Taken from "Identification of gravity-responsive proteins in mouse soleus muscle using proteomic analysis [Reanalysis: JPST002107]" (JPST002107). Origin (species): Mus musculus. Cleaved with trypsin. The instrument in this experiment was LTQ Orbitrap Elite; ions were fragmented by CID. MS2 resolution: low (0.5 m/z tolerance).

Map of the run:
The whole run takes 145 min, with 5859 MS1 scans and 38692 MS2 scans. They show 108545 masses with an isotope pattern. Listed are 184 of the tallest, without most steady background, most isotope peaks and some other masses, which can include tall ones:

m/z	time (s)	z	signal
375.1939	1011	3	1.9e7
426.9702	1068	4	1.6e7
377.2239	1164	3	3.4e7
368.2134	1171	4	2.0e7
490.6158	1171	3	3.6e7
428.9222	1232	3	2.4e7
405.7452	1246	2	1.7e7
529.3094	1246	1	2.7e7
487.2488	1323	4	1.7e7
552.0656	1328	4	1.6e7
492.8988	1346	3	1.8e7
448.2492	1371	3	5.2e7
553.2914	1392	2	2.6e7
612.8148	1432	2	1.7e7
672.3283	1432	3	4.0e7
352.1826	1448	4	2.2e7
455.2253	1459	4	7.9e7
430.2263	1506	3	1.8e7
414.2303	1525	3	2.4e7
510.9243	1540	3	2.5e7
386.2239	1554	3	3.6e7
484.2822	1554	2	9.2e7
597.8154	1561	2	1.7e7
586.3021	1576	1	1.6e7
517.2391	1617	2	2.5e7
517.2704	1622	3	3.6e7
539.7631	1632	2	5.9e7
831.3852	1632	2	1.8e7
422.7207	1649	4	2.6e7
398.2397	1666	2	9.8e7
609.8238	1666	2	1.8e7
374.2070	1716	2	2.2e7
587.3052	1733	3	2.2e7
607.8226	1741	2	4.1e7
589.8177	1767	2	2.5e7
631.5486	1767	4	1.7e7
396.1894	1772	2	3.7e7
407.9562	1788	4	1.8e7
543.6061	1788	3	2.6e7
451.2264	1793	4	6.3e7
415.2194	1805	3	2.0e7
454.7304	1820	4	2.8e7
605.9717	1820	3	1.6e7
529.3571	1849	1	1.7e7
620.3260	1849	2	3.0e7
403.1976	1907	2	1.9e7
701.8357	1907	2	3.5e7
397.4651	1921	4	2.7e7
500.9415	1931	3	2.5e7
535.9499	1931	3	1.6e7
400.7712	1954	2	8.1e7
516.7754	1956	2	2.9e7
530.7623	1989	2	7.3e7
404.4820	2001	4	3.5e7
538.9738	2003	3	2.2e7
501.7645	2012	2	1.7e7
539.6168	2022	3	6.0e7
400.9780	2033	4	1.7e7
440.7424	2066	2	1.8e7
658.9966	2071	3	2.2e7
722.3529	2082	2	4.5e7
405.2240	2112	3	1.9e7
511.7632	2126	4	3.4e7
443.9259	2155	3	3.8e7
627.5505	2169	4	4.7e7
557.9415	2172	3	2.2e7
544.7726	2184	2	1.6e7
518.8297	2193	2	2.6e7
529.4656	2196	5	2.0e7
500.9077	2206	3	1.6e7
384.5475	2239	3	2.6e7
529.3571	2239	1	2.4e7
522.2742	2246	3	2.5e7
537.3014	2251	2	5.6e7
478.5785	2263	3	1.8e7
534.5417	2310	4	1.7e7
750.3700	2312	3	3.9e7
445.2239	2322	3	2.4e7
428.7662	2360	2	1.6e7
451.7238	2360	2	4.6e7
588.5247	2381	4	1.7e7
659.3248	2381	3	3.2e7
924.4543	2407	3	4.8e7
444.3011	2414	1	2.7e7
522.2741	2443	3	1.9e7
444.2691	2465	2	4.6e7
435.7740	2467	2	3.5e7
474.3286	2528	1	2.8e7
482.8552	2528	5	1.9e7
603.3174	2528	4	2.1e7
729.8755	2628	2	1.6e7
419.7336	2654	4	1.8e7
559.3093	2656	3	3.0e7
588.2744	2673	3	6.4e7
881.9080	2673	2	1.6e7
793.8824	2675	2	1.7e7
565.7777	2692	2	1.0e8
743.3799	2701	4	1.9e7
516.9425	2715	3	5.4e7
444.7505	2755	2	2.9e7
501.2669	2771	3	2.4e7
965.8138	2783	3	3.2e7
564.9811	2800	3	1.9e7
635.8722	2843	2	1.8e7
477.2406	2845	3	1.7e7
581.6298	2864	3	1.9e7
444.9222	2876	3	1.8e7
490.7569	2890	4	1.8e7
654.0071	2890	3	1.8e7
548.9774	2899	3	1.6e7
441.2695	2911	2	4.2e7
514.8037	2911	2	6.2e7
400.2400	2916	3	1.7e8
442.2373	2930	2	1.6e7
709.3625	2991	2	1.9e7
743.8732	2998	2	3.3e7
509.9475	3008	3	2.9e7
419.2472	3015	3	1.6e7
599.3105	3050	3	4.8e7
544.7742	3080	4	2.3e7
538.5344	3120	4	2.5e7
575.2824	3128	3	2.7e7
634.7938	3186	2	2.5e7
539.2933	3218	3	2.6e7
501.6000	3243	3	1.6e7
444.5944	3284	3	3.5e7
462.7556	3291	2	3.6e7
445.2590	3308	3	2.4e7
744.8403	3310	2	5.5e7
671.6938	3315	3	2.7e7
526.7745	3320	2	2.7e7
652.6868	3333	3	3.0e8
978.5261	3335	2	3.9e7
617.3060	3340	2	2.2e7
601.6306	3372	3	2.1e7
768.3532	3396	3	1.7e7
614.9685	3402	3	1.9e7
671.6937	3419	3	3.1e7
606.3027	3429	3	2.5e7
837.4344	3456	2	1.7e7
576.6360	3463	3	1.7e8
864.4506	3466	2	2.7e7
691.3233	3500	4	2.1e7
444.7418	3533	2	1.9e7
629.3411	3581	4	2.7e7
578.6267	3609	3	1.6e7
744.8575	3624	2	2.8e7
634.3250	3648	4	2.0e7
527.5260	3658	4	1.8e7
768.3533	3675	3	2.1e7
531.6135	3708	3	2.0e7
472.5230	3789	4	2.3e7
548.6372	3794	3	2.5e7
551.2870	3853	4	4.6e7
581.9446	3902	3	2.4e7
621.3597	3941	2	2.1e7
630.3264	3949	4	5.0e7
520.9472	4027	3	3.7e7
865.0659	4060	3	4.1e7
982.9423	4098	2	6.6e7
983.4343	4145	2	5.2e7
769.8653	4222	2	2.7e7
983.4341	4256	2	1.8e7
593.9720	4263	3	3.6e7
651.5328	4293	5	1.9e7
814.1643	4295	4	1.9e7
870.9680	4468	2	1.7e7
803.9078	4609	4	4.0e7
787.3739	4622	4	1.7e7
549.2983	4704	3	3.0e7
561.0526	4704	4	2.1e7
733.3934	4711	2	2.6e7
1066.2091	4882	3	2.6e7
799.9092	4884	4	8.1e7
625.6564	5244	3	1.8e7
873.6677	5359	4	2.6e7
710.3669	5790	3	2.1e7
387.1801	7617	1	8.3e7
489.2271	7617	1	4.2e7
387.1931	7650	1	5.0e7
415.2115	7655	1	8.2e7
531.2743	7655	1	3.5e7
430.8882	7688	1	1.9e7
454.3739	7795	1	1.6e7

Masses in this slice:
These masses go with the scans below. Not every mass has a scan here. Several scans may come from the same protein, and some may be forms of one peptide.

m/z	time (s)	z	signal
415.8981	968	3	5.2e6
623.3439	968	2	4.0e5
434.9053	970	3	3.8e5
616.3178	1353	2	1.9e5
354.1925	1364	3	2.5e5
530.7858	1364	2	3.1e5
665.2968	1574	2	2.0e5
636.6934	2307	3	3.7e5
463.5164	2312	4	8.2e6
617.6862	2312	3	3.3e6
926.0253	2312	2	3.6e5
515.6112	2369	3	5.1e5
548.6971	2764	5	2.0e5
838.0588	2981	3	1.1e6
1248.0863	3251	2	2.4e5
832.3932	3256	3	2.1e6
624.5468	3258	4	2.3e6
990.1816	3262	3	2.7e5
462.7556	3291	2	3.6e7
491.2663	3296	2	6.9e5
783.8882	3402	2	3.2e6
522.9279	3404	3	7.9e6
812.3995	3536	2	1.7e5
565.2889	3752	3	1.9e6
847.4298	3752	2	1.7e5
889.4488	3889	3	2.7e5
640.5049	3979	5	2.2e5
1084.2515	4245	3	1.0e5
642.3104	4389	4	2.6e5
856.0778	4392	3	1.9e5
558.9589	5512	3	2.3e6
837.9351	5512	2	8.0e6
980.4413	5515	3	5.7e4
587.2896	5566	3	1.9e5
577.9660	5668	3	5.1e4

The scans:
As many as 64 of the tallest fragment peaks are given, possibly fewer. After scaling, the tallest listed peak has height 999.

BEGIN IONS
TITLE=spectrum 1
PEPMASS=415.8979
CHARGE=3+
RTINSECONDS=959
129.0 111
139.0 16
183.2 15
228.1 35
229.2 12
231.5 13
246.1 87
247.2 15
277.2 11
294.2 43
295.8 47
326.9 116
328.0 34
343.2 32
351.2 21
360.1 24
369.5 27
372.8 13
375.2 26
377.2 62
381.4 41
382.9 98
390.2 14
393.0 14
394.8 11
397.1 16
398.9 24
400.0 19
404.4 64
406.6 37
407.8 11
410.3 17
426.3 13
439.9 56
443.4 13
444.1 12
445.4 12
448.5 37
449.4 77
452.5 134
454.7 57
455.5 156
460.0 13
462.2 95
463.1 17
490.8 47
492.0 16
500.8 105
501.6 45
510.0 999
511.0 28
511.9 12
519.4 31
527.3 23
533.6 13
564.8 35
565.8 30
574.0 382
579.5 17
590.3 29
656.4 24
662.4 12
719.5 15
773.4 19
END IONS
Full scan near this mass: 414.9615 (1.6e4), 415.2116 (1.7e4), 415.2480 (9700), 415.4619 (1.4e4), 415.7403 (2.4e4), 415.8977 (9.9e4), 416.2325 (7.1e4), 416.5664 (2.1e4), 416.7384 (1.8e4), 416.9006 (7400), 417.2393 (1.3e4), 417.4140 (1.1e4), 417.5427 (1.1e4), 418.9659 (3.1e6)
Interpretation: VKDALEKSEAR, probability 99%
Marked peaks: 246.1 (y2) | 343.2 (b3) | 375.2 (y3) | 382.9 (y10^3) | 452.5 (y8^2) | 462.2 (y4) | 463.1 (y4 isotope) | 500.8 (b9^2 or y9-H2O^2) | 510.0 (y9^2) | 527.3 (b5) | 574.0 (y10^2) | 590.3 (y5) | 656.4 (b6)

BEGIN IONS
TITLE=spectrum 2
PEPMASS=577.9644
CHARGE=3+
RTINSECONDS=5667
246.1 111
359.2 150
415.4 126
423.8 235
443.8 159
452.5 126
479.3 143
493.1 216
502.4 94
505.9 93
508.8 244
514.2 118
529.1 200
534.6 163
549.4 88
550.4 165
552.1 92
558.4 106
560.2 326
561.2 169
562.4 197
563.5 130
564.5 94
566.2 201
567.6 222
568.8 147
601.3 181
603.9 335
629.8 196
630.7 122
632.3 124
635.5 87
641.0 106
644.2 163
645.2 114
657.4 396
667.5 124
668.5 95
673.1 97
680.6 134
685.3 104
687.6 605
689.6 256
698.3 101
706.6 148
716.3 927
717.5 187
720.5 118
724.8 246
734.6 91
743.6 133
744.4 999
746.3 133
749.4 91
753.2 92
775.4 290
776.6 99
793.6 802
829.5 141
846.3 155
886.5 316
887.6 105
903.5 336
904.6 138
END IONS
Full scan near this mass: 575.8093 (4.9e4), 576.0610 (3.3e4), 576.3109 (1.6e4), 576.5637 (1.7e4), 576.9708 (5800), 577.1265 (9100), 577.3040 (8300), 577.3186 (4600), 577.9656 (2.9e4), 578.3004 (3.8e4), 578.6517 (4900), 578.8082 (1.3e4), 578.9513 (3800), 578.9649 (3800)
Interpretation: [+57.0215]-NLTEEMAGLDEIIVK, probability 50%; else NLTEE[+57.0215]MAGLDEIIVK, probability 10%; else NLTE[+57.0215]EMAGLDEIIVK, probability 10%
The fragments leave the site open.
Marked peaks for the first candidate: 246.1 (y2) | 359.2 (y3) | 423.8 (b7^2) | 452.5 (b8^2) | 479.3 (y9^2) | 508.8 (b9^2) | 566.2 (b10^2) | 601.3 (y5) | 644.2 (b5) | 687.6 (b12^2) | 716.3 (y6) | 717.5 (y6 isotope) | 775.4 (b6) | 776.6 (b6 isotope) | 793.6 (b14^2) | 829.5 (y7) | 846.3 (b7) | 886.5 (y8) | 887.6 (y8 isotope) | 903.5 (b8) | 904.6 (b8 isotope)

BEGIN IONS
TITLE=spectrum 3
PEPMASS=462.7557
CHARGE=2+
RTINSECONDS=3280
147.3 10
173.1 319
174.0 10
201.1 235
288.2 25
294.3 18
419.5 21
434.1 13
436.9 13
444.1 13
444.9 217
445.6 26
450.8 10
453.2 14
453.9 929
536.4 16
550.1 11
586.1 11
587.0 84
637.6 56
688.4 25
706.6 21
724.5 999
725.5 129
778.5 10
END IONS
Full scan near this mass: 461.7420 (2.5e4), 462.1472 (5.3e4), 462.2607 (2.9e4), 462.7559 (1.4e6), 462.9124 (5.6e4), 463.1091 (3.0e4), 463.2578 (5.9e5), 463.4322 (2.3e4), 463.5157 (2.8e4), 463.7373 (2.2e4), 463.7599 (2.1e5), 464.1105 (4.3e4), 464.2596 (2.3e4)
Interpretation: SLSTELFK, probability 50%; else SLSTEIFK, probability 50%
I/L variants: identical fragment masses.
Marked peaks for the first candidate: 147.3 (y1) | 173.1 (a2) | 201.1 (b2) | 288.2 (b3) | 294.3 (y2) | 419.5 (y7^2) | 453.9 (parent-H2O^2) | 637.6 (y5) | 706.6 (y6-H2O) | 724.5 (y6) | 725.5 (y6 isotope) | 778.5 (b7)

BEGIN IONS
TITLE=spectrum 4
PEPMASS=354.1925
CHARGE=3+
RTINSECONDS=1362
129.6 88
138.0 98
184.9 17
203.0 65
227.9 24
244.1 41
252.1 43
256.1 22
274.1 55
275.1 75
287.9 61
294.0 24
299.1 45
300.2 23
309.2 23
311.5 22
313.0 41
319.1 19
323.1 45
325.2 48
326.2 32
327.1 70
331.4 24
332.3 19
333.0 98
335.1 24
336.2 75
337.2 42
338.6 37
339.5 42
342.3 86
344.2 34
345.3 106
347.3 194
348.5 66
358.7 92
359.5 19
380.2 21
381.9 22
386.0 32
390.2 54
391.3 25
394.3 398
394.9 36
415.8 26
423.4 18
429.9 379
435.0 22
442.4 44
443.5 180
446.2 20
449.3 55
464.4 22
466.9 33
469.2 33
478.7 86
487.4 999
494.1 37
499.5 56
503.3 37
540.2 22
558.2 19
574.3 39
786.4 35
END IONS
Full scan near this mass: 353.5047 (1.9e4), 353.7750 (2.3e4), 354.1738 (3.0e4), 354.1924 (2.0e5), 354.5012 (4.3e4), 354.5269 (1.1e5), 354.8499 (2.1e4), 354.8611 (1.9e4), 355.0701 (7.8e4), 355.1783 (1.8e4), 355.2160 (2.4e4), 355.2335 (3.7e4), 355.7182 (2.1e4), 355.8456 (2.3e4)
Interpretation: SN[+0.9840]AAAAALDKK, probability 98%
Marked peaks: 138.0 (y2^2 or b3^2) | 203.0 (b2) | 244.1 (b6^2) | 274.1 (b3) | 275.1 (y2) | 323.1 (y6^2) | 336.2 (b8^2) | 358.7 (y7^2) | 390.2 (y3) | 394.3 (y8^2) | 429.9 (y9^2) | 478.7 (y10-NH3^2 or y10-H2O^2) | 487.4 (y10^2) | 503.3 (y4) | 540.2 (b7-H2O) | 558.2 (b7) | 574.3 (y5) | 786.4 (b9)

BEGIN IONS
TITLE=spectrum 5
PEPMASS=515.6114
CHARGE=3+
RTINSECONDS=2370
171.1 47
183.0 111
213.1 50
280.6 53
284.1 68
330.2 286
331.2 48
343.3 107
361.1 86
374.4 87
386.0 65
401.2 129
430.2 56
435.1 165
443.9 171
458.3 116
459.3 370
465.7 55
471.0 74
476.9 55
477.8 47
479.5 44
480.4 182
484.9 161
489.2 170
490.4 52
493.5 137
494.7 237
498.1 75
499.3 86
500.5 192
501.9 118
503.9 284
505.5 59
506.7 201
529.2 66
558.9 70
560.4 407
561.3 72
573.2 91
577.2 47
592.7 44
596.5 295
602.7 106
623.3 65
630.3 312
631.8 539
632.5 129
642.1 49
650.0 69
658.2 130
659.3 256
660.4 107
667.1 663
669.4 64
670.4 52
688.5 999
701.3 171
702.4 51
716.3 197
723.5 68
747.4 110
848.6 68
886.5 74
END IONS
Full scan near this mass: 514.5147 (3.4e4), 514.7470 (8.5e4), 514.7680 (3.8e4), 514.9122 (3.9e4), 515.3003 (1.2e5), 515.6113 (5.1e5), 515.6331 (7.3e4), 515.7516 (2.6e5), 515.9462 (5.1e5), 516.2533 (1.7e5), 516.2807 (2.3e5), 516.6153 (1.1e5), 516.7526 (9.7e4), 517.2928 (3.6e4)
Interpretation: VLSK[+57.0215]ANSEVAQWR, probability 50%; else VLSKANSE[+57.0215]VAQWR, probability 25%
The fragments leave the site open.
Marked peaks for the first candidate: 213.1 (b2) | 330.2 (y5^2) | 343.3 (y2-H2O) | 361.1 (y2) | 443.9 (b8^2) | 489.2 (y3) | 490.4 (y3 isotope) | 493.5 (b9^2) | 560.4 (y4) | 561.3 (y4 isotope) | 623.3 (y10^2) | 659.3 (y5) | 660.4 (y5 isotope) | 667.1 (y11^2) | 723.5 (y12^2) | 886.5 (b8)

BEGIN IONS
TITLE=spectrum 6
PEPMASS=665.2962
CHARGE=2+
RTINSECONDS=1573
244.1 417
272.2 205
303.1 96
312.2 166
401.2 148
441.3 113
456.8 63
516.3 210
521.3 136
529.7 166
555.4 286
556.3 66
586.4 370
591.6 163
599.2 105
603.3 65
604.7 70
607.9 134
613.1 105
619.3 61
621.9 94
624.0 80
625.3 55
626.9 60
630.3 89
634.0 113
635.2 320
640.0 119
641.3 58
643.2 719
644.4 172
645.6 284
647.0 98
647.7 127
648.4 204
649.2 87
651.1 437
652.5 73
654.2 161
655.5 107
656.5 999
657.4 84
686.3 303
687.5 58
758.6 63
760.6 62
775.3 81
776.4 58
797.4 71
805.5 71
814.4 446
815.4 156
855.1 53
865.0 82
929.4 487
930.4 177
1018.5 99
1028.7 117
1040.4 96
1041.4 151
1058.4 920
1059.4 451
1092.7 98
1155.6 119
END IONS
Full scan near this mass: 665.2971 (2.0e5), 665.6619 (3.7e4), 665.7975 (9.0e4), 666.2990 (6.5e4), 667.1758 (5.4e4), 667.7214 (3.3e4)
Interpretation: [+57.0215]-TLEDQMNEHR, probability 75%
Marked peaks: 244.1 (a2) | 272.2 (b2) | 312.2 (y2) | 401.2 (b3) | 441.3 (y3) | 516.3 (b4) | 529.7 (y8^2) | 555.4 (y4) | 556.3 (y4 isotope) | 586.4 (y9^2) | 656.5 (parent-H2O^2) | 686.3 (y5) | 775.3 (b6) | 797.4 (y6-NH3) | 814.4 (y6) | 815.4 (y6 isotope) | 929.4 (y7) | 930.4 (y7 isotope) | 1018.5 (b8) | 1040.4 (y8-H2O) | 1058.4 (y8) | 1059.4 (y8 isotope) | 1155.6 (b9)

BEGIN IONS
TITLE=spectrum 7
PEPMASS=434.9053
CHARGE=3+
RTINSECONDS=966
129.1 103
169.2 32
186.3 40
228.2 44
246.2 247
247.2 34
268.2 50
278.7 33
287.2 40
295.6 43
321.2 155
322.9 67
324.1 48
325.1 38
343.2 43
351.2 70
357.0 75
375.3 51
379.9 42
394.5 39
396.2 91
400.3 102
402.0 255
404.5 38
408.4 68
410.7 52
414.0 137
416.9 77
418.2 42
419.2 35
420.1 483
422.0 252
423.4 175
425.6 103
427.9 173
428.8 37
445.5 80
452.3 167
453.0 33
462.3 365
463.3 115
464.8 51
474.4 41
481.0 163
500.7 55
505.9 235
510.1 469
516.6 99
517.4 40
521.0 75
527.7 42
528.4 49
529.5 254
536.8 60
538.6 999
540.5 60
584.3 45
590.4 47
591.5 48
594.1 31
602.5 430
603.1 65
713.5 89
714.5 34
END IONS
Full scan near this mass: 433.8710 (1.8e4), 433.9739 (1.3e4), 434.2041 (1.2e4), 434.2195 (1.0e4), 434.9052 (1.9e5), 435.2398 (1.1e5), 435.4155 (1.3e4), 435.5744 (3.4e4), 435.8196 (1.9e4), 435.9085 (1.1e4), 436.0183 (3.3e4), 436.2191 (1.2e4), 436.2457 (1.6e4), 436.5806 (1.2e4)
Interpretation: VKDALE[+57.0215]KSEAR, probability 35%; else VK[+57.0215]DALEKSEAR, probability 25%; else VKD[+57.0215]ALEKSEAR, probability 5%
The fragments leave the site open.
Marked peaks for the first candidate: 246.2 (y2) | 321.2 (y8^3) | 343.2 (b3) | 375.3 (y3) | 396.2 (b4-H2O or y10-H2O^3) | 402.0 (y10^3) | 445.5 (y7^2) | 462.3 (y4) | 463.3 (y4 isotope) | 481.0 (y8^2) | 529.5 (b9^2 or y9-H2O^2) | 538.6 (y9^2) | 590.4 (y5) | 602.5 (y10^2) | 713.5 (b6) | 714.5 (b6 isotope)

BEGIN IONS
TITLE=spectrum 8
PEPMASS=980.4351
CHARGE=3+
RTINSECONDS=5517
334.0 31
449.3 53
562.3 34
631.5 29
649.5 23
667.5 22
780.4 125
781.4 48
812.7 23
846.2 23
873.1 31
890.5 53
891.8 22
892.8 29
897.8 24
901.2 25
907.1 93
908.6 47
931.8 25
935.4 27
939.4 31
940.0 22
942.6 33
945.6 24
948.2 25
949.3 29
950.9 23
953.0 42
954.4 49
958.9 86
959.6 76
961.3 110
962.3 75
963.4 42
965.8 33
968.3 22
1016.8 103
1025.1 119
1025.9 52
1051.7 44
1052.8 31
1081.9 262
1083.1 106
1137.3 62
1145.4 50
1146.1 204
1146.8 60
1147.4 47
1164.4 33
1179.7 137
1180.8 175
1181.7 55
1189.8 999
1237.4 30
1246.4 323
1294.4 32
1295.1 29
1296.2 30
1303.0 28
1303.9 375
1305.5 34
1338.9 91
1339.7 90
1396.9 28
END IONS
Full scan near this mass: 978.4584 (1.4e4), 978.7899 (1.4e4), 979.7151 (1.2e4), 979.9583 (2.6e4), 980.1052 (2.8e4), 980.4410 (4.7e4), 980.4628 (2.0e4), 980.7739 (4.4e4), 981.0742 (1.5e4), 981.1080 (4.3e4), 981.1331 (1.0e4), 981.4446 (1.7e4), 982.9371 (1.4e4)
Interpretation: M[+15.9949]DADLSQLQTEVEEAVQEC[+57.0215]RN[+0.9840]AEEK, probability 65%; else M[+15.9949]DADLSQLQTEVEEAVQ[+0.9840]EC[+57.0215]RNAEEK, probability 20%
The fragments leave the site open.
Marked peaks for the first candidate: 334.0 (b3) | 449.3 (b4) | 562.3 (b5) | 649.5 (b6) | 961.3 (y16^2) | 1016.8 (y17-H2O^2 or b18^2) | 1081.9 (y18^2) | 1146.1 (y19^2) | 1180.8 (y20-H2O^2) | 1189.8 (y20^2) | 1246.4 (y21^2) | 1303.9 (y22^2) | 1338.9 (y23^2)

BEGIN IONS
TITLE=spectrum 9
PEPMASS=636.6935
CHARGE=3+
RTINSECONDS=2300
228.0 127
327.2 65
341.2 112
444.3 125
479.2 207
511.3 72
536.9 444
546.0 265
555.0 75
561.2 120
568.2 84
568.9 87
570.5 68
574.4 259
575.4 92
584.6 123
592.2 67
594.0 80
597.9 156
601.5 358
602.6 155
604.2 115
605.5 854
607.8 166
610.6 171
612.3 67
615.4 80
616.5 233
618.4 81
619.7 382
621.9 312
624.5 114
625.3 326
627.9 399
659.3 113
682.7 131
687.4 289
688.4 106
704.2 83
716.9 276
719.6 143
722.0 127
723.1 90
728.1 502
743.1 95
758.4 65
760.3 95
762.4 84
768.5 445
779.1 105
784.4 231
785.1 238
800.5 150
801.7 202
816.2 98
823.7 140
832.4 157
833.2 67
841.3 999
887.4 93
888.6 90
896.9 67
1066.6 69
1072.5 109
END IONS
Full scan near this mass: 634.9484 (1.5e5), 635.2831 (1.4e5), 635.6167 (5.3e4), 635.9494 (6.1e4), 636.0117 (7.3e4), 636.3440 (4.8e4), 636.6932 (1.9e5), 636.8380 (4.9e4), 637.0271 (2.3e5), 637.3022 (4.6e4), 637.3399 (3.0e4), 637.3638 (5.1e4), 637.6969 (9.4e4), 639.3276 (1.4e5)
Interpretation: VQLLHSQNTSLINQK[+57.0215]K, probability 65%; else VQLLHSQNTSLINQKK[+57.0215], probability 5%
The fragments leave the site open.
Marked peaks for the first candidate: 228.0 (b2 or b4^2) | 341.2 (b3) | 444.3 (y7^2) | 511.3 (b9^2) | 546.0 (b10-H2O^2) | 555.0 (b10^2) | 561.2 (y14^3) | 574.4 (y4) | 575.4 (y4 isotope) | 687.4 (y5) | 688.4 (y5 isotope) | 728.1 (y12^2) | 784.4 (y13^2) | 800.5 (y6) | 841.3 (y14^2) | 887.4 (y7)

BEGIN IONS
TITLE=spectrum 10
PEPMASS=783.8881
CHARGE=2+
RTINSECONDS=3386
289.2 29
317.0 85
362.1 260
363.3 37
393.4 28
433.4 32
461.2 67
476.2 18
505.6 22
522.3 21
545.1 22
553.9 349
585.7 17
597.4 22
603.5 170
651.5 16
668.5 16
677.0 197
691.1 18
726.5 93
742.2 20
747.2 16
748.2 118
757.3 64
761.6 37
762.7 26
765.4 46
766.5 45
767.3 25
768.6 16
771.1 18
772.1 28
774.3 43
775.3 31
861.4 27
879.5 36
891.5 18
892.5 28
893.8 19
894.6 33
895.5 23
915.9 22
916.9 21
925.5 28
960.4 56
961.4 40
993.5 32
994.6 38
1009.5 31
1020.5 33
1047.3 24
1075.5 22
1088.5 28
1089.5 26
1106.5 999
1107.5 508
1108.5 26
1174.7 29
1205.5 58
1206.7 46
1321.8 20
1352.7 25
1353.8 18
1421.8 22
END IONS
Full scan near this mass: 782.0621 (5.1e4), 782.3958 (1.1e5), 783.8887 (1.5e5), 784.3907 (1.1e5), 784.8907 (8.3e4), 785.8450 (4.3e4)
Interpretation: DVFVPDDKEEFVK, probability 99%
Marked peaks: 362.1 (b3) | 461.2 (b4) | 522.3 (y4) | 553.9 (y9^2) | 603.5 (y10^2) | 677.0 (y11^2) | 726.5 (y12^2) | 1009.5 (y8) | 1088.5 (y9-H2O) | 1106.5 (y9) | 1107.5 (y9 isotope) | 1205.5 (y10) | 1206.7 (y10 isotope) | 1352.7 (y11) | 1353.8 (y11 isotope)

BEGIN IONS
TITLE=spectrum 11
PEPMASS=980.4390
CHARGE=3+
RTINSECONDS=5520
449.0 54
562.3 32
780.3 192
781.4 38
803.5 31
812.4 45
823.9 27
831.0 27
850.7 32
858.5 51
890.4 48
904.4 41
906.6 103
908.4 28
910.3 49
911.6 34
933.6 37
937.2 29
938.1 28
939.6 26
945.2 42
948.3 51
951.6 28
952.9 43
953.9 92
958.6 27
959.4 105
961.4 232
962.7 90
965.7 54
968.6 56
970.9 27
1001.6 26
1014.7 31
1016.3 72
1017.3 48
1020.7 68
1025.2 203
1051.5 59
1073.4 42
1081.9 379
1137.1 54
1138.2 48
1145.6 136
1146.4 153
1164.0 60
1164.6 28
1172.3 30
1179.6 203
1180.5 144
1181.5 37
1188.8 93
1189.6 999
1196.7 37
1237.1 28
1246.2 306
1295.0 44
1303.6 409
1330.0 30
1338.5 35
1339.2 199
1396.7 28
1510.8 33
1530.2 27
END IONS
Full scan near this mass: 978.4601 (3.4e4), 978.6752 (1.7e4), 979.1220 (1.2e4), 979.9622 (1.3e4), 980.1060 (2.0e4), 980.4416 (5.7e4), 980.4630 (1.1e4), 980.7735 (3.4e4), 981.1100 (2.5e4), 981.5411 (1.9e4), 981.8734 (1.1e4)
Interpretation: M[+15.9949]DADLSQLQTEVEEAVQ[+0.9840]EC[+57.0215]RNAEEK, probability 35%; else M[+15.9949]DADLSQLQ[+0.9840]TEVEEAVQEC[+57.0215]RNAEEK, probability 30%; else M[+15.9949]DADLSQLQTEVEEAVQEC[+57.0215]RN[+0.9840]AEEK, probability 10%
The fragments leave the site open.
Marked peaks for the first candidate: 449.0 (b4) | 562.3 (b5) | 803.5 (b14^2) | 890.4 (b8) | 906.6 (y7) | 961.4 (y16^2) | 1025.2 (y17^2) | 1081.9 (y18^2) | 1146.4 (y19^2 or y9-H2O) | 1164.6 (y9) | 1189.6 (y20^2) | 1246.2 (y21^2) | 1303.6 (y22^2) | 1339.2 (y23^2) | 1396.7 (y24^2)

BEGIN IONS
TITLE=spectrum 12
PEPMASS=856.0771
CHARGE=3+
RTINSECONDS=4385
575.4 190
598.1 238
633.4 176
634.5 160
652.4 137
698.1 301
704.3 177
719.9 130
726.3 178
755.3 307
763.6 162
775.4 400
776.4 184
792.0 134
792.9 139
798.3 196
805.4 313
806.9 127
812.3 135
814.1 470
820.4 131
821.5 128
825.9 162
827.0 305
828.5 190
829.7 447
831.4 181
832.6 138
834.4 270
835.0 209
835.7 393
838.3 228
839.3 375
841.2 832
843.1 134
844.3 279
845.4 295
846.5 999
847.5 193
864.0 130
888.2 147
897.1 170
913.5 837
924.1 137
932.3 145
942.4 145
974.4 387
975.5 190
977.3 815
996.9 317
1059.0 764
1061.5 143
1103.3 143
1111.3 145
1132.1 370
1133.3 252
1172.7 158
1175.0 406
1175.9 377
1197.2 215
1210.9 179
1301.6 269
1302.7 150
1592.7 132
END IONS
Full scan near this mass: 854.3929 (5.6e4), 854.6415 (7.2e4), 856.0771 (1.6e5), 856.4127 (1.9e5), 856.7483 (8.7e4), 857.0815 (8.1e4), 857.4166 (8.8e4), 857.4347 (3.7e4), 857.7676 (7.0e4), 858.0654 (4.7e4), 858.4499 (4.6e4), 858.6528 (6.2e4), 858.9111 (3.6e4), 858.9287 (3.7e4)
Interpretation: SSEFYKVTTEEYQKAAEEVEAK, probability 99%
Marked peaks: 575.4 (y5) | 598.1 (b15^3) | 633.4 (y11^2) | 698.1 (y12^2) | 704.3 (y6) | 755.3 (y19^3) | 775.4 (y7) | 776.4 (y7 isotope) | 798.3 (y20^3) | 827.0 (y21^3) | 841.2 (b7) | 846.5 (y8) | 847.5 (y8 isotope) | 932.3 (b16^2) | 942.4 (b8) | 974.4 (y9) | 975.5 (y9 isotope) | 977.3 (y17^2) | 996.9 (b17^2) | 1061.5 (b18^2) | 1132.1 (y19^2) | 1172.7 (b10) | 1175.0 (b20^2) | 1210.9 (b21^2) | 1301.6 (b11) | 1302.7 (b11 isotope) | 1592.7 (b13)

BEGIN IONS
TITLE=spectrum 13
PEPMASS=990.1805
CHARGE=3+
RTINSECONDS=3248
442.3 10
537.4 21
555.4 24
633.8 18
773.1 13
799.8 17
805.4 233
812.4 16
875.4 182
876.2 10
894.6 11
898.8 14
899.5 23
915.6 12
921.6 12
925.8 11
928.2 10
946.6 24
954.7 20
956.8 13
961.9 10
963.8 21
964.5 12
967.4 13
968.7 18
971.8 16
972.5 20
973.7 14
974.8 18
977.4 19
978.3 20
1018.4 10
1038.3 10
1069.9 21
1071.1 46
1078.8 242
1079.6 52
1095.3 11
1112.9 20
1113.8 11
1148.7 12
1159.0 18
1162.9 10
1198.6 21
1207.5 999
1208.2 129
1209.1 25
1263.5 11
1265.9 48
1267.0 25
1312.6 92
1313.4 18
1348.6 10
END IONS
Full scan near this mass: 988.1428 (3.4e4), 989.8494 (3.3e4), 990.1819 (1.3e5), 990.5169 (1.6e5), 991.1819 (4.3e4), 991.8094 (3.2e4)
Interpretation: VSSAPIPC[+57.0215]PSPSPAPSAVPSPPKNVAAEQK selected as M+1, probability 80%; else VSSAPIPC[+57.0215]PSPSPAPSAVPSPPKN[+0.9840]VAAEQK, probability 5%
A deamidated peptide is hard to tell from a heavier isotope of the unmodified one.
Marked peaks for the first candidate: 537.4 (b6-H2O) | 555.4 (b6) | 805.4 (y24^3) | 875.4 (y26^3) | 1078.8 (y22^2) | 1207.5 (y24^2) | 1265.9 (y12) | 1267.0 (y12 isotope) | 1312.6 (y26^2)

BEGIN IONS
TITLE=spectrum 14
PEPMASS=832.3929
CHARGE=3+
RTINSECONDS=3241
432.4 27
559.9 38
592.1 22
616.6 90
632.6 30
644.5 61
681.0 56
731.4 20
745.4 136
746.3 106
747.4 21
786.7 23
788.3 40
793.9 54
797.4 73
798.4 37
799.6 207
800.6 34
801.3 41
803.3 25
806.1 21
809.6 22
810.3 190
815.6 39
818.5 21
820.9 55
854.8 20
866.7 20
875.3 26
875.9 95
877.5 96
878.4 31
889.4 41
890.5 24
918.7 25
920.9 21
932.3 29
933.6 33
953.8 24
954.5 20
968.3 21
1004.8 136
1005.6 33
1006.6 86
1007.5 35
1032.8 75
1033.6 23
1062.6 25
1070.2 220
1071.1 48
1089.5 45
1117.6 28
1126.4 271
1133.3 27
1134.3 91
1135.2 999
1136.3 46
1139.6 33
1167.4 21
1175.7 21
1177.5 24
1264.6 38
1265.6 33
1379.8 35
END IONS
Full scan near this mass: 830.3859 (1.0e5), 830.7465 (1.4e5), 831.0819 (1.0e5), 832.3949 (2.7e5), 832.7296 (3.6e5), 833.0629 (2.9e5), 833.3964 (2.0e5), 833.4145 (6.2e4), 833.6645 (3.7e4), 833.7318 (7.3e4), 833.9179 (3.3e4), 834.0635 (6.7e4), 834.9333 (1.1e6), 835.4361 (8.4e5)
Interpretation: VKEMTERLEDEEEMNAELTAK, probability 99%
Marked peaks: 432.4 (y4) | 616.6 (b10^2) | 681.0 (b11^2) | 745.4 (b12^2) | 799.6 (y20^3) | 810.3 (b13^2) | 877.5 (y8) | 878.4 (y8 isotope) | 889.4 (y15^2) | 932.3 (b15^2) | 1004.8 (y17^2) | 1006.6 (y9) | 1007.5 (y9 isotope) | 1070.2 (y18^2) | 1134.3 (y19^2) | 1139.6 (b19^2) | 1264.6 (y11) | 1265.6 (y11 isotope)

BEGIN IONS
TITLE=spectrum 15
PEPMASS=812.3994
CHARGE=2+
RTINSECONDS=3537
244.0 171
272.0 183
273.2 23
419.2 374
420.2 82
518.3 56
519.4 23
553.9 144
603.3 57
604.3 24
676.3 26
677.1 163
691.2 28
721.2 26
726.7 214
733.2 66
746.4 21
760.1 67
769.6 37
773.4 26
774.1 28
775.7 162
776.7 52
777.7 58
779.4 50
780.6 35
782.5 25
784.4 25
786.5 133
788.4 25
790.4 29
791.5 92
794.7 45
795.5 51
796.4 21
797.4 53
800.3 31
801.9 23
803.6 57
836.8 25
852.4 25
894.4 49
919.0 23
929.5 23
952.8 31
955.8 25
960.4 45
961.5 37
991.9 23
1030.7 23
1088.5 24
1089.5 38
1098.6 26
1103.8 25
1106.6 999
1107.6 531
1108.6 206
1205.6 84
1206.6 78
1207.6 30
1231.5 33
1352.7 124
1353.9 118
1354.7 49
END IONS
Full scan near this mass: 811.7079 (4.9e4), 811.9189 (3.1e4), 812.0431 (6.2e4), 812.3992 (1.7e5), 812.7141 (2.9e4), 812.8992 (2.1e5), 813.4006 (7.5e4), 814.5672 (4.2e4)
Compared with scan 10, the neutral mass is about 57.02 Da heavier. The peaks in common include scan 10's y9, y9^2, y10, y10^2, y11, y11^2 and y12^2. Shifted by that mass: scan 10's b3 to 419.2, b4 to 518.3.
Interpretation: [+57.0215]-DVFVPDDKEEFVK, probability 80%; else D[+57.0215]VFVPDDKEEFVK, probability 10%
The fragments leave the site open.
Marked peaks for the first candidate: 244.0 (a2) | 272.0 (b2) | 419.2 (b3) | 420.2 (b3 isotope) | 518.3 (b4) | 519.4 (b4 isotope) | 553.9 (y9^2) | 603.3 (y10^2) | 677.1 (y11^2) | 726.7 (y12^2) | 779.4 (y6) | 894.4 (y7) | 1088.5 (y9-H2O) | 1089.5 (y9-NH3) | 1106.6 (y9) | 1107.6 (y9 isotope) | 1205.6 (y10) | 1206.6 (y10 isotope) | 1231.5 (b10) | 1352.7 (y11)

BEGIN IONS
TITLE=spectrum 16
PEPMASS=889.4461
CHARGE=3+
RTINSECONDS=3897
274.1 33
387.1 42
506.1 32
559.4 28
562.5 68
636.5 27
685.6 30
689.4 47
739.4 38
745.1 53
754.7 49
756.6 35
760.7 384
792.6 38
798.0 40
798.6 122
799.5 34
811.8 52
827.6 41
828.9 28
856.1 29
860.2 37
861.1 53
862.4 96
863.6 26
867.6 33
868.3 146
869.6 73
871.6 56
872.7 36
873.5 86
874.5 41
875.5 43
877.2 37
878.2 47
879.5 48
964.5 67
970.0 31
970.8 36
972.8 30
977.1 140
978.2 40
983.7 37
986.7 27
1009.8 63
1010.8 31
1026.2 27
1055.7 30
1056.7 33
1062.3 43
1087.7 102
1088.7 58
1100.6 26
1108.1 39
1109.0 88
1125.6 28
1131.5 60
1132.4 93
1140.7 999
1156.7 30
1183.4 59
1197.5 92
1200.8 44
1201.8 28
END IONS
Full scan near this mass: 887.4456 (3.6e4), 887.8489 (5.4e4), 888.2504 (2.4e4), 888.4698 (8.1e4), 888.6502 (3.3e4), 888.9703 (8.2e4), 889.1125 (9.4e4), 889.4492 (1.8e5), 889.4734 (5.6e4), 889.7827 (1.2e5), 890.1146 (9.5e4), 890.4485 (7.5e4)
Interpretation: C[+57.0215]IIPNETKSPGVMDNPLVM[+15.9949]HQLR selected as M+1, probability 65%; else C[+57.0215]IIPN[+0.9840]ETKSPGVMDNPLVM[+15.9949]HQLR, probability 20%
Marked peaks for the first candidate: 274.1 (b2) | 685.6 (y11^2) | 760.7 (y20^3) | 828.9 (b15^2) | 970.0 (y17^2) | 983.7 (b18^2) | 1009.8 (y8) | 1010.8 (y8 isotope) | 1125.6 (b20^2) | 1140.7 (b10)

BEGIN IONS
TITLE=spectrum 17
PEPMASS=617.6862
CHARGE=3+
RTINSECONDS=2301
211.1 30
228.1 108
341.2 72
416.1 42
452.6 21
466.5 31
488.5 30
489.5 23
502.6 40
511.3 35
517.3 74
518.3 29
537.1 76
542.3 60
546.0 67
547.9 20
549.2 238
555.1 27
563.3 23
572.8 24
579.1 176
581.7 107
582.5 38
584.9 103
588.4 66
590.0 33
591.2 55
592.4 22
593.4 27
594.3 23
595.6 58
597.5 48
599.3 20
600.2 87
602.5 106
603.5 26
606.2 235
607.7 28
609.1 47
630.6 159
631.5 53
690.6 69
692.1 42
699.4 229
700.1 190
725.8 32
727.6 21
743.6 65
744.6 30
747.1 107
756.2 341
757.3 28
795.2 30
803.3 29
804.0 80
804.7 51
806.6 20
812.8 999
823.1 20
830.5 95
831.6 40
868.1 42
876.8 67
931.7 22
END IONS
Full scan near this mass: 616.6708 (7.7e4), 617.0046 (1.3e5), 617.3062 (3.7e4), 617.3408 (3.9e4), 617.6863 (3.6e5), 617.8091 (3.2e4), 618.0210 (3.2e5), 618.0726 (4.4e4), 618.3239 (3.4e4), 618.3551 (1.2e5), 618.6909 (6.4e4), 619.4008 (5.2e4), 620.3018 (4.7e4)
Interpretation: VQLLHSQNTSLINQKK, probability 99%
Marked peaks: 228.1 (b2) | 341.2 (b3) | 511.3 (b9^2) | 517.3 (y4) | 518.3 (y4 isotope) | 584.9 (y15^3) | 591.2 (b5) | 592.4 (b5 isotope) | 602.5 (b11-H2O^2) | 630.6 (y5) | 631.5 (y5 isotope) | 699.4 (y12^2) | 743.6 (y6) | 744.6 (y6 isotope) | 747.1 (y13-H2O^2) | 756.2 (y13^2) | 806.6 (b7) | 812.8 (y14^2) | 830.5 (y7) | 831.6 (y7 isotope) | 931.7 (y8)

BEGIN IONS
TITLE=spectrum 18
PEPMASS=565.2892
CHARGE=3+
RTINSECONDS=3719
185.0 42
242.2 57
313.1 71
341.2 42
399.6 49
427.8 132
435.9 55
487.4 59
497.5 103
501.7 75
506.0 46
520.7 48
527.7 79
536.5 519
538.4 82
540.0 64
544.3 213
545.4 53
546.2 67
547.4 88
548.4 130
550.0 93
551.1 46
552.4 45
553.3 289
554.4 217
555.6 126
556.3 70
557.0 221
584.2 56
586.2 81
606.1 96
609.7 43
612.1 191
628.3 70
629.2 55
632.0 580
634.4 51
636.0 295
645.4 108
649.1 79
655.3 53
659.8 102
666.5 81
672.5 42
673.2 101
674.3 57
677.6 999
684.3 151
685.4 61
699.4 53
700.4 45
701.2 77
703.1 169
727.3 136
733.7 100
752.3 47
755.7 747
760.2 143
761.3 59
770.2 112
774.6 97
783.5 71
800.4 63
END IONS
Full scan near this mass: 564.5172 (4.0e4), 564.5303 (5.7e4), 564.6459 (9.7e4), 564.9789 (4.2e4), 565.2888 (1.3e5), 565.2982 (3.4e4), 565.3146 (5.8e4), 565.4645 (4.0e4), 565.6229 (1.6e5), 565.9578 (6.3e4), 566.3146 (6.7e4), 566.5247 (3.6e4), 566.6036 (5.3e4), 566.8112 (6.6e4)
Interpretation: SPGVMDNPLVMHQLR, probability 99%
Marked peaks: 185.0 (b2) | 242.2 (b3) | 341.2 (b4) | 497.5 (y8^2) | 536.5 (y14^3) | 553.3 (y4) | 612.1 (y10^2) | 677.6 (y11^2) | 684.3 (y5) | 685.4 (y5 isotope) | 701.2 (b7) | 727.3 (y12^2) | 755.7 (y13^2) | 760.2 (b14^2) | 783.5 (y6)

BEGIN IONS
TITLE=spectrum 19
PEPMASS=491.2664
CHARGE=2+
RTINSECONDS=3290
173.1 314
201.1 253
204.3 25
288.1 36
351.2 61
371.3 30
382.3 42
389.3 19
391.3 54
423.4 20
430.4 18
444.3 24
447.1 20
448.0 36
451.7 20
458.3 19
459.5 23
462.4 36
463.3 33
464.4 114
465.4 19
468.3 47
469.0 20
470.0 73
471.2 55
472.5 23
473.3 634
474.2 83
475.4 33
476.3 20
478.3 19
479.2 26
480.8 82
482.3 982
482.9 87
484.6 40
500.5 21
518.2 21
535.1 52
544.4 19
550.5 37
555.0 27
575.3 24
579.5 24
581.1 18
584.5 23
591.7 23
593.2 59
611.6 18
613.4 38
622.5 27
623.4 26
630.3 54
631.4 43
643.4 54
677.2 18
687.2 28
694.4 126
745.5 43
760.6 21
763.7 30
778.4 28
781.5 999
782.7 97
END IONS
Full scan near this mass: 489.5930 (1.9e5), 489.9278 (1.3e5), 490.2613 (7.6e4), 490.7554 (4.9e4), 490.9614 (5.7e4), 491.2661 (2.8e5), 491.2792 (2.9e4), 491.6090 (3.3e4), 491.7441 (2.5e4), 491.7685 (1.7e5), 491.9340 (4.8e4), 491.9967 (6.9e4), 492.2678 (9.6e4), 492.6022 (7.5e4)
Interpretation: unassigned

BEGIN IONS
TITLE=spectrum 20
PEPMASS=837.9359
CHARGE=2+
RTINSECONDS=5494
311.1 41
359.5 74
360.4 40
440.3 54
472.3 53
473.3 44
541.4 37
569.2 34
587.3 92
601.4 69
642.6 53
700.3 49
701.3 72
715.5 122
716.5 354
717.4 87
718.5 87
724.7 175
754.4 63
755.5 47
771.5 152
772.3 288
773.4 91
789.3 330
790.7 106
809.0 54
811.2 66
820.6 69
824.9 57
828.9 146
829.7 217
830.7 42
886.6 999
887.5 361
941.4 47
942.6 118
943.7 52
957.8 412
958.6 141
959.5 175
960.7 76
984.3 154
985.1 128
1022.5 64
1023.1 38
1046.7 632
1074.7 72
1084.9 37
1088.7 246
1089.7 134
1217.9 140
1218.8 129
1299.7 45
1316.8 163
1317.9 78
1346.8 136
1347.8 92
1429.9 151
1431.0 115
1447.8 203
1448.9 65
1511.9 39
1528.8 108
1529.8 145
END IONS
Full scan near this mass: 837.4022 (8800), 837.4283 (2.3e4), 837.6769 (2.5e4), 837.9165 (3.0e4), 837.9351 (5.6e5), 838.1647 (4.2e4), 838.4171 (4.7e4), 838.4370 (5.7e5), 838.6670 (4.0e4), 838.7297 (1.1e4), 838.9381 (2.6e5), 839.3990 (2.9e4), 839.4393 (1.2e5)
Interpretation: NLTEEMAGLDEIIVK, probability 99%
Marked peaks: 311.1 (b3-H2O) | 359.5 (y3) | 440.3 (b4-H2O) | 472.3 (y4) | 569.2 (b5-H2O) | 587.3 (b5) | 601.4 (y5) | 700.3 (b6-H2O) | 701.3 (b6-NH3) | 716.5 (y6) | 717.4 (y6 isotope) | 724.7 (y13^2) | 771.5 (b7-H2O) | 772.3 (b7-NH3) | 773.4 (b7-NH3 isotope) | 789.3 (b7) | 828.9 (parent-H2O^2) | 886.6 (y8) | 887.5 (y8 isotope) | 941.4 (b9-H2O) | 942.6 (b9-NH3) | 943.7 (b9-NH3 isotope) | 957.8 (y9) | 959.5 (b9) | 960.7 (b9 isotope) | 1074.7 (b10) | 1088.7 (y10) | 1089.7 (y10 isotope) | 1217.9 (y11) | 1218.8 (y11 isotope) | 1299.7 (b12-NH3) | 1316.8 (b12) | 1317.9 (b12 isotope) | 1346.8 (y12) | 1347.8 (y12 isotope) | 1429.9 (b13 or y13-H2O) | 1447.8 (y13) | 1448.9 (y13 isotope) | 1511.9 (b14-NH3) | 1528.8 (b14)

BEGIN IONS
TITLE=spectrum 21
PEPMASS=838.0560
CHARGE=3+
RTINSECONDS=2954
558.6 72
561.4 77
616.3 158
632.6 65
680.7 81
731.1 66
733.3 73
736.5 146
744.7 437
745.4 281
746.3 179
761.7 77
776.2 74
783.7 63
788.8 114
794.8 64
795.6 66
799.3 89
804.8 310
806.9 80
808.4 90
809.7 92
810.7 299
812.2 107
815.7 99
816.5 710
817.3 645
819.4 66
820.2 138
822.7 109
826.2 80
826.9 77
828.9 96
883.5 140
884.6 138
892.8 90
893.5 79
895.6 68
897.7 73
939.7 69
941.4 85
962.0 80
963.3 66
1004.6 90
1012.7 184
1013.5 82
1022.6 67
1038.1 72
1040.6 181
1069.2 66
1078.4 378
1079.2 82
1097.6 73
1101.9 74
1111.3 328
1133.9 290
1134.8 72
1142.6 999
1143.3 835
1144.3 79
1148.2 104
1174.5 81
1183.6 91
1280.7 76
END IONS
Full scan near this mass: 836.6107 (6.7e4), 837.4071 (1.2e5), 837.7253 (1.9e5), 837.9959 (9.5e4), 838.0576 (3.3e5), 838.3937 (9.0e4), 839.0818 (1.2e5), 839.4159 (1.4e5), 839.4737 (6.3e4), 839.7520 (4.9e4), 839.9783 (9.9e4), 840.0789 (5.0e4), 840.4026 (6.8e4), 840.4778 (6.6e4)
Interpretation: VKEMTERLEDEEEM[+15.9949]NAELTAK selected as M+1, probability 90%
Marked peaks: 561.4 (y5) | 616.3 (b10^2) | 736.5 (b12-H2O^2) | 745.4 (b12^2) | 804.8 (y20^3) | 809.7 (b13^2) | 819.4 (y14^2) | 883.5 (b14^2) | 893.5 (y8) | 897.7 (y15^2) | 962.0 (y16^2) | 1012.7 (y17^2) | 1022.6 (y9) | 1040.6 (b17^2) | 1078.4 (y18^2) | 1142.6 (y19^2) | 1280.7 (y11)

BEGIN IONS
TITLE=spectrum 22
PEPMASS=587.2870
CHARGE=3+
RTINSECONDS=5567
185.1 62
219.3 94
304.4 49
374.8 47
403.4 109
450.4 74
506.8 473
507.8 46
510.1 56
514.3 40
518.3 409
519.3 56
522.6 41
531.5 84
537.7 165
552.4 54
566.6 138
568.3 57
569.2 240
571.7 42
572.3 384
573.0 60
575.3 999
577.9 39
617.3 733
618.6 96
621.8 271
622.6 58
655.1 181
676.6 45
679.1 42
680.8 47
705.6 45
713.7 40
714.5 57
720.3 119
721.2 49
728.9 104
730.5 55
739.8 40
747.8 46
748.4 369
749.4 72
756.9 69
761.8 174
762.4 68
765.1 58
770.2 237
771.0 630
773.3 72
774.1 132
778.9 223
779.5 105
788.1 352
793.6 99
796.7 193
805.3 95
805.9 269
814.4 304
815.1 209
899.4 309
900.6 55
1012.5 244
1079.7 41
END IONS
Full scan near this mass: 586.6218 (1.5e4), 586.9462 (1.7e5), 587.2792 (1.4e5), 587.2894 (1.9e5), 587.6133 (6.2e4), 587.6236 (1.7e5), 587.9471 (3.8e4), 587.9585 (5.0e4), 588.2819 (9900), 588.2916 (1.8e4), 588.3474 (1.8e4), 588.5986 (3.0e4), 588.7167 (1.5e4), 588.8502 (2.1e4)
Interpretation: [+57.0215]-LQNEIEDLMVDVER, probability 60%; else LQNE[+57.0215]IEDLMVDVER, probability 10%
The fragments leave the site open.
Marked peaks for the first candidate: 374.8 (y6^2) | 403.4 (y3) | 450.4 (b7^2) | 506.8 (b8^2) | 514.3 (a4) | 518.3 (y4) | 519.3 (y4 isotope) | 572.3 (b9^2) | 617.3 (y5) | 621.8 (b10^2) | 720.3 (b12-H2O^2 or b12-NH3^2) | 728.9 (b12^2) | 748.4 (y6) | 749.4 (y6 isotope) | 793.6 (b13^2) | 899.4 (b7) | 900.6 (b7 isotope) | 1012.5 (b8)

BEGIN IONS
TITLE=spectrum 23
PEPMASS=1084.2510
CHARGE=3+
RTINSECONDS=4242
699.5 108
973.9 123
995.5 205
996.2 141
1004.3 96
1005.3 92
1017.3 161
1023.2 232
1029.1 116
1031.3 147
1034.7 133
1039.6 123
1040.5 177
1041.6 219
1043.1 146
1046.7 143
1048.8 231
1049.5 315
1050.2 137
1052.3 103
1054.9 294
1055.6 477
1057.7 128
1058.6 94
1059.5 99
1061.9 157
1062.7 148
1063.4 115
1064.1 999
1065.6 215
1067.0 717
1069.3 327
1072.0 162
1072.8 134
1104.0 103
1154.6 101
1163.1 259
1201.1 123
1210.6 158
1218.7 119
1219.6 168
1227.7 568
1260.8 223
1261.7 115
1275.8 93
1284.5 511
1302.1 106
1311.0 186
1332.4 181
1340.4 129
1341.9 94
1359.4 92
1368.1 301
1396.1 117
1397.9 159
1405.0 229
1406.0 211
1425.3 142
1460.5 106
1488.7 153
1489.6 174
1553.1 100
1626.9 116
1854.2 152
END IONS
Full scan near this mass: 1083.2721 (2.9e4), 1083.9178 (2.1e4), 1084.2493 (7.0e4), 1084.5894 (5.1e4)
Interpretation: LAEQELIETSERVQ[+0.9840]LLHSQNTSLINQKK, probability 30%; else LAEQELIETSERVQLLHSQNTSLIN[+0.9840]QKK, probability 25%; else LAEQELIETSERVQLLHSQNTSLINQ[+0.9840]KK, probability 15%; else LAEQELIETSERVQLLHSQN[+0.9840]TSLINQKK, probability 10%
The fragments leave the site open.
Marked peaks for the first candidate: 699.5 (y12^2) | 1039.6 (b18^2) | 1046.7 (y27^3) | 1069.3 (y18^2) | 1163.1 (y20^2) | 1227.7 (y21^2) | 1260.8 (y11) | 1261.7 (y11 isotope) | 1284.5 (y22^2) | 1368.1 (b24^2) | 1397.9 (y12) | 1488.7 (b26^2) | 1553.1 (b27^2) | 1854.2 (b16)

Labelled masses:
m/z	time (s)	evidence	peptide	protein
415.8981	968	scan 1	VKDALEKSEAR	Myh7 (or a close relative)
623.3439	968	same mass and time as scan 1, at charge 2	VKDALEKSEAR	Myh7 (or a close relative)
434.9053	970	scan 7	VKDALE[+57.0215]KSEAR (only a guess)	Myh7 (or a close relative), if the peptide is right
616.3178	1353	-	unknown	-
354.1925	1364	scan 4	SN[+0.9840]AAAAALDKK	Myh7 (or a close relative)
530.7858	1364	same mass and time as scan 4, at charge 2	SN[+0.9840]AAAAALDKK	Myh7 (or a close relative)
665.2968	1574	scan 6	[+57.0215]-TLEDQMNEHR (uncertain)	Myh7, if the peptide is right
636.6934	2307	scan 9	VQLLHSQNTSLINQK[+57.0215]K (uncertain)	Myh7 (or a close relative), if the peptide is right
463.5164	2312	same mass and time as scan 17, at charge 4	VQLLHSQNTSLINQKK	Myh7 (or a close relative)
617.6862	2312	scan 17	VQLLHSQNTSLINQKK	Myh7 (or a close relative)
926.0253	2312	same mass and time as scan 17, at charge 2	VQLLHSQNTSLINQKK	Myh7 (or a close relative)
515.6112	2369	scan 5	VLSK[+57.0215]ANSEVAQWR (only a guess)	Myh7 (or a close relative), if the peptide is right
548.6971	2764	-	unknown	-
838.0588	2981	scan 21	VKEMTERLEDEEEM[+15.9949]NAELTAK selected as M+1	Myh7 (or a close relative)
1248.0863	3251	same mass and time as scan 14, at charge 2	VKEMTERLEDEEEMNAELTAK	Myh7 (or a close relative)
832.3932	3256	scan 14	VKEMTERLEDEEEMNAELTAK	Myh7 (or a close relative)
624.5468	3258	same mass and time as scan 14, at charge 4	VKEMTERLEDEEEMNAELTAK	Myh7 (or a close relative)
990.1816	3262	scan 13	VSSAPIPC[+57.0215]PSPSPAPSAVPSPPKNVAAEQK selected as M+1 (uncertain)	Bag3
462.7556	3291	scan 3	SLSTELFK (I or L uncertain)	Myh7 (or a close relative)
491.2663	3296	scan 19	unknown	-
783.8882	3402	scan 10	DVFVPDDKEEFVK	Myh7
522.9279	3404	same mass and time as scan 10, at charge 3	DVFVPDDKEEFVK	Myh7
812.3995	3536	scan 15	[+57.0215]-DVFVPDDKEEFVK (site uncertain)	Myh7
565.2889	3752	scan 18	SPGVMDNPLVMHQLR	Myh7
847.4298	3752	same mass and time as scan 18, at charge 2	SPGVMDNPLVMHQLR	Myh7
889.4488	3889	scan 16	C[+57.0215]IIPNETKSPGVMDNPLVM[+15.9949]HQLR selected as M+1 (modification uncertain)	Myh7
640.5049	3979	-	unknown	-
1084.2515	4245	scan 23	LAEQELIETSERVQ[+0.9840]LLHSQNTSLINQKK (site uncertain)	Myh7 (or a close relative)
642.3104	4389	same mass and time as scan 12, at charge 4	SSEFYKVTTEEYQKAAEEVEAK	Chchd3
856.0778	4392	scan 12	SSEFYKVTTEEYQKAAEEVEAK	Chchd3
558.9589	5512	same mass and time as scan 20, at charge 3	NLTEEMAGLDEIIVK	Myh7
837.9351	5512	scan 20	NLTEEMAGLDEIIVK	Myh7
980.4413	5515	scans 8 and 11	M[+15.9949]DADLSQLQTEVEEAVQEC[+57.0215]RN[+0.9840]AEEK (site uncertain)	Myh7
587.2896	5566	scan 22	[+57.0215]-LQNEIEDLMVDVER (uncertain)	Myh7 (or a close relative), if the peptide is right
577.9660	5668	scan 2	[+57.0215]-NLTEEMAGLDEIIVK (uncertain)	Myh7, if the peptide is right

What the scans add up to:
- Scans 1, 3, 4, 8, 10, 14, 15, 16, 17, 18, 20, 21 and 23: 11 peptides of Myosin-7 (Myh7, Q91Z83). These scans cover residues 36-48, 672-694, 859-869, 919-939, 977-991, 1435-1445, 1476-1483, 1701-1728 and 1730-1754 of its 1935 residues. 6 of the peptides could also come from a close relative. Scans 2, 5, 6, 7, 9, 11 and 22 may belong here too.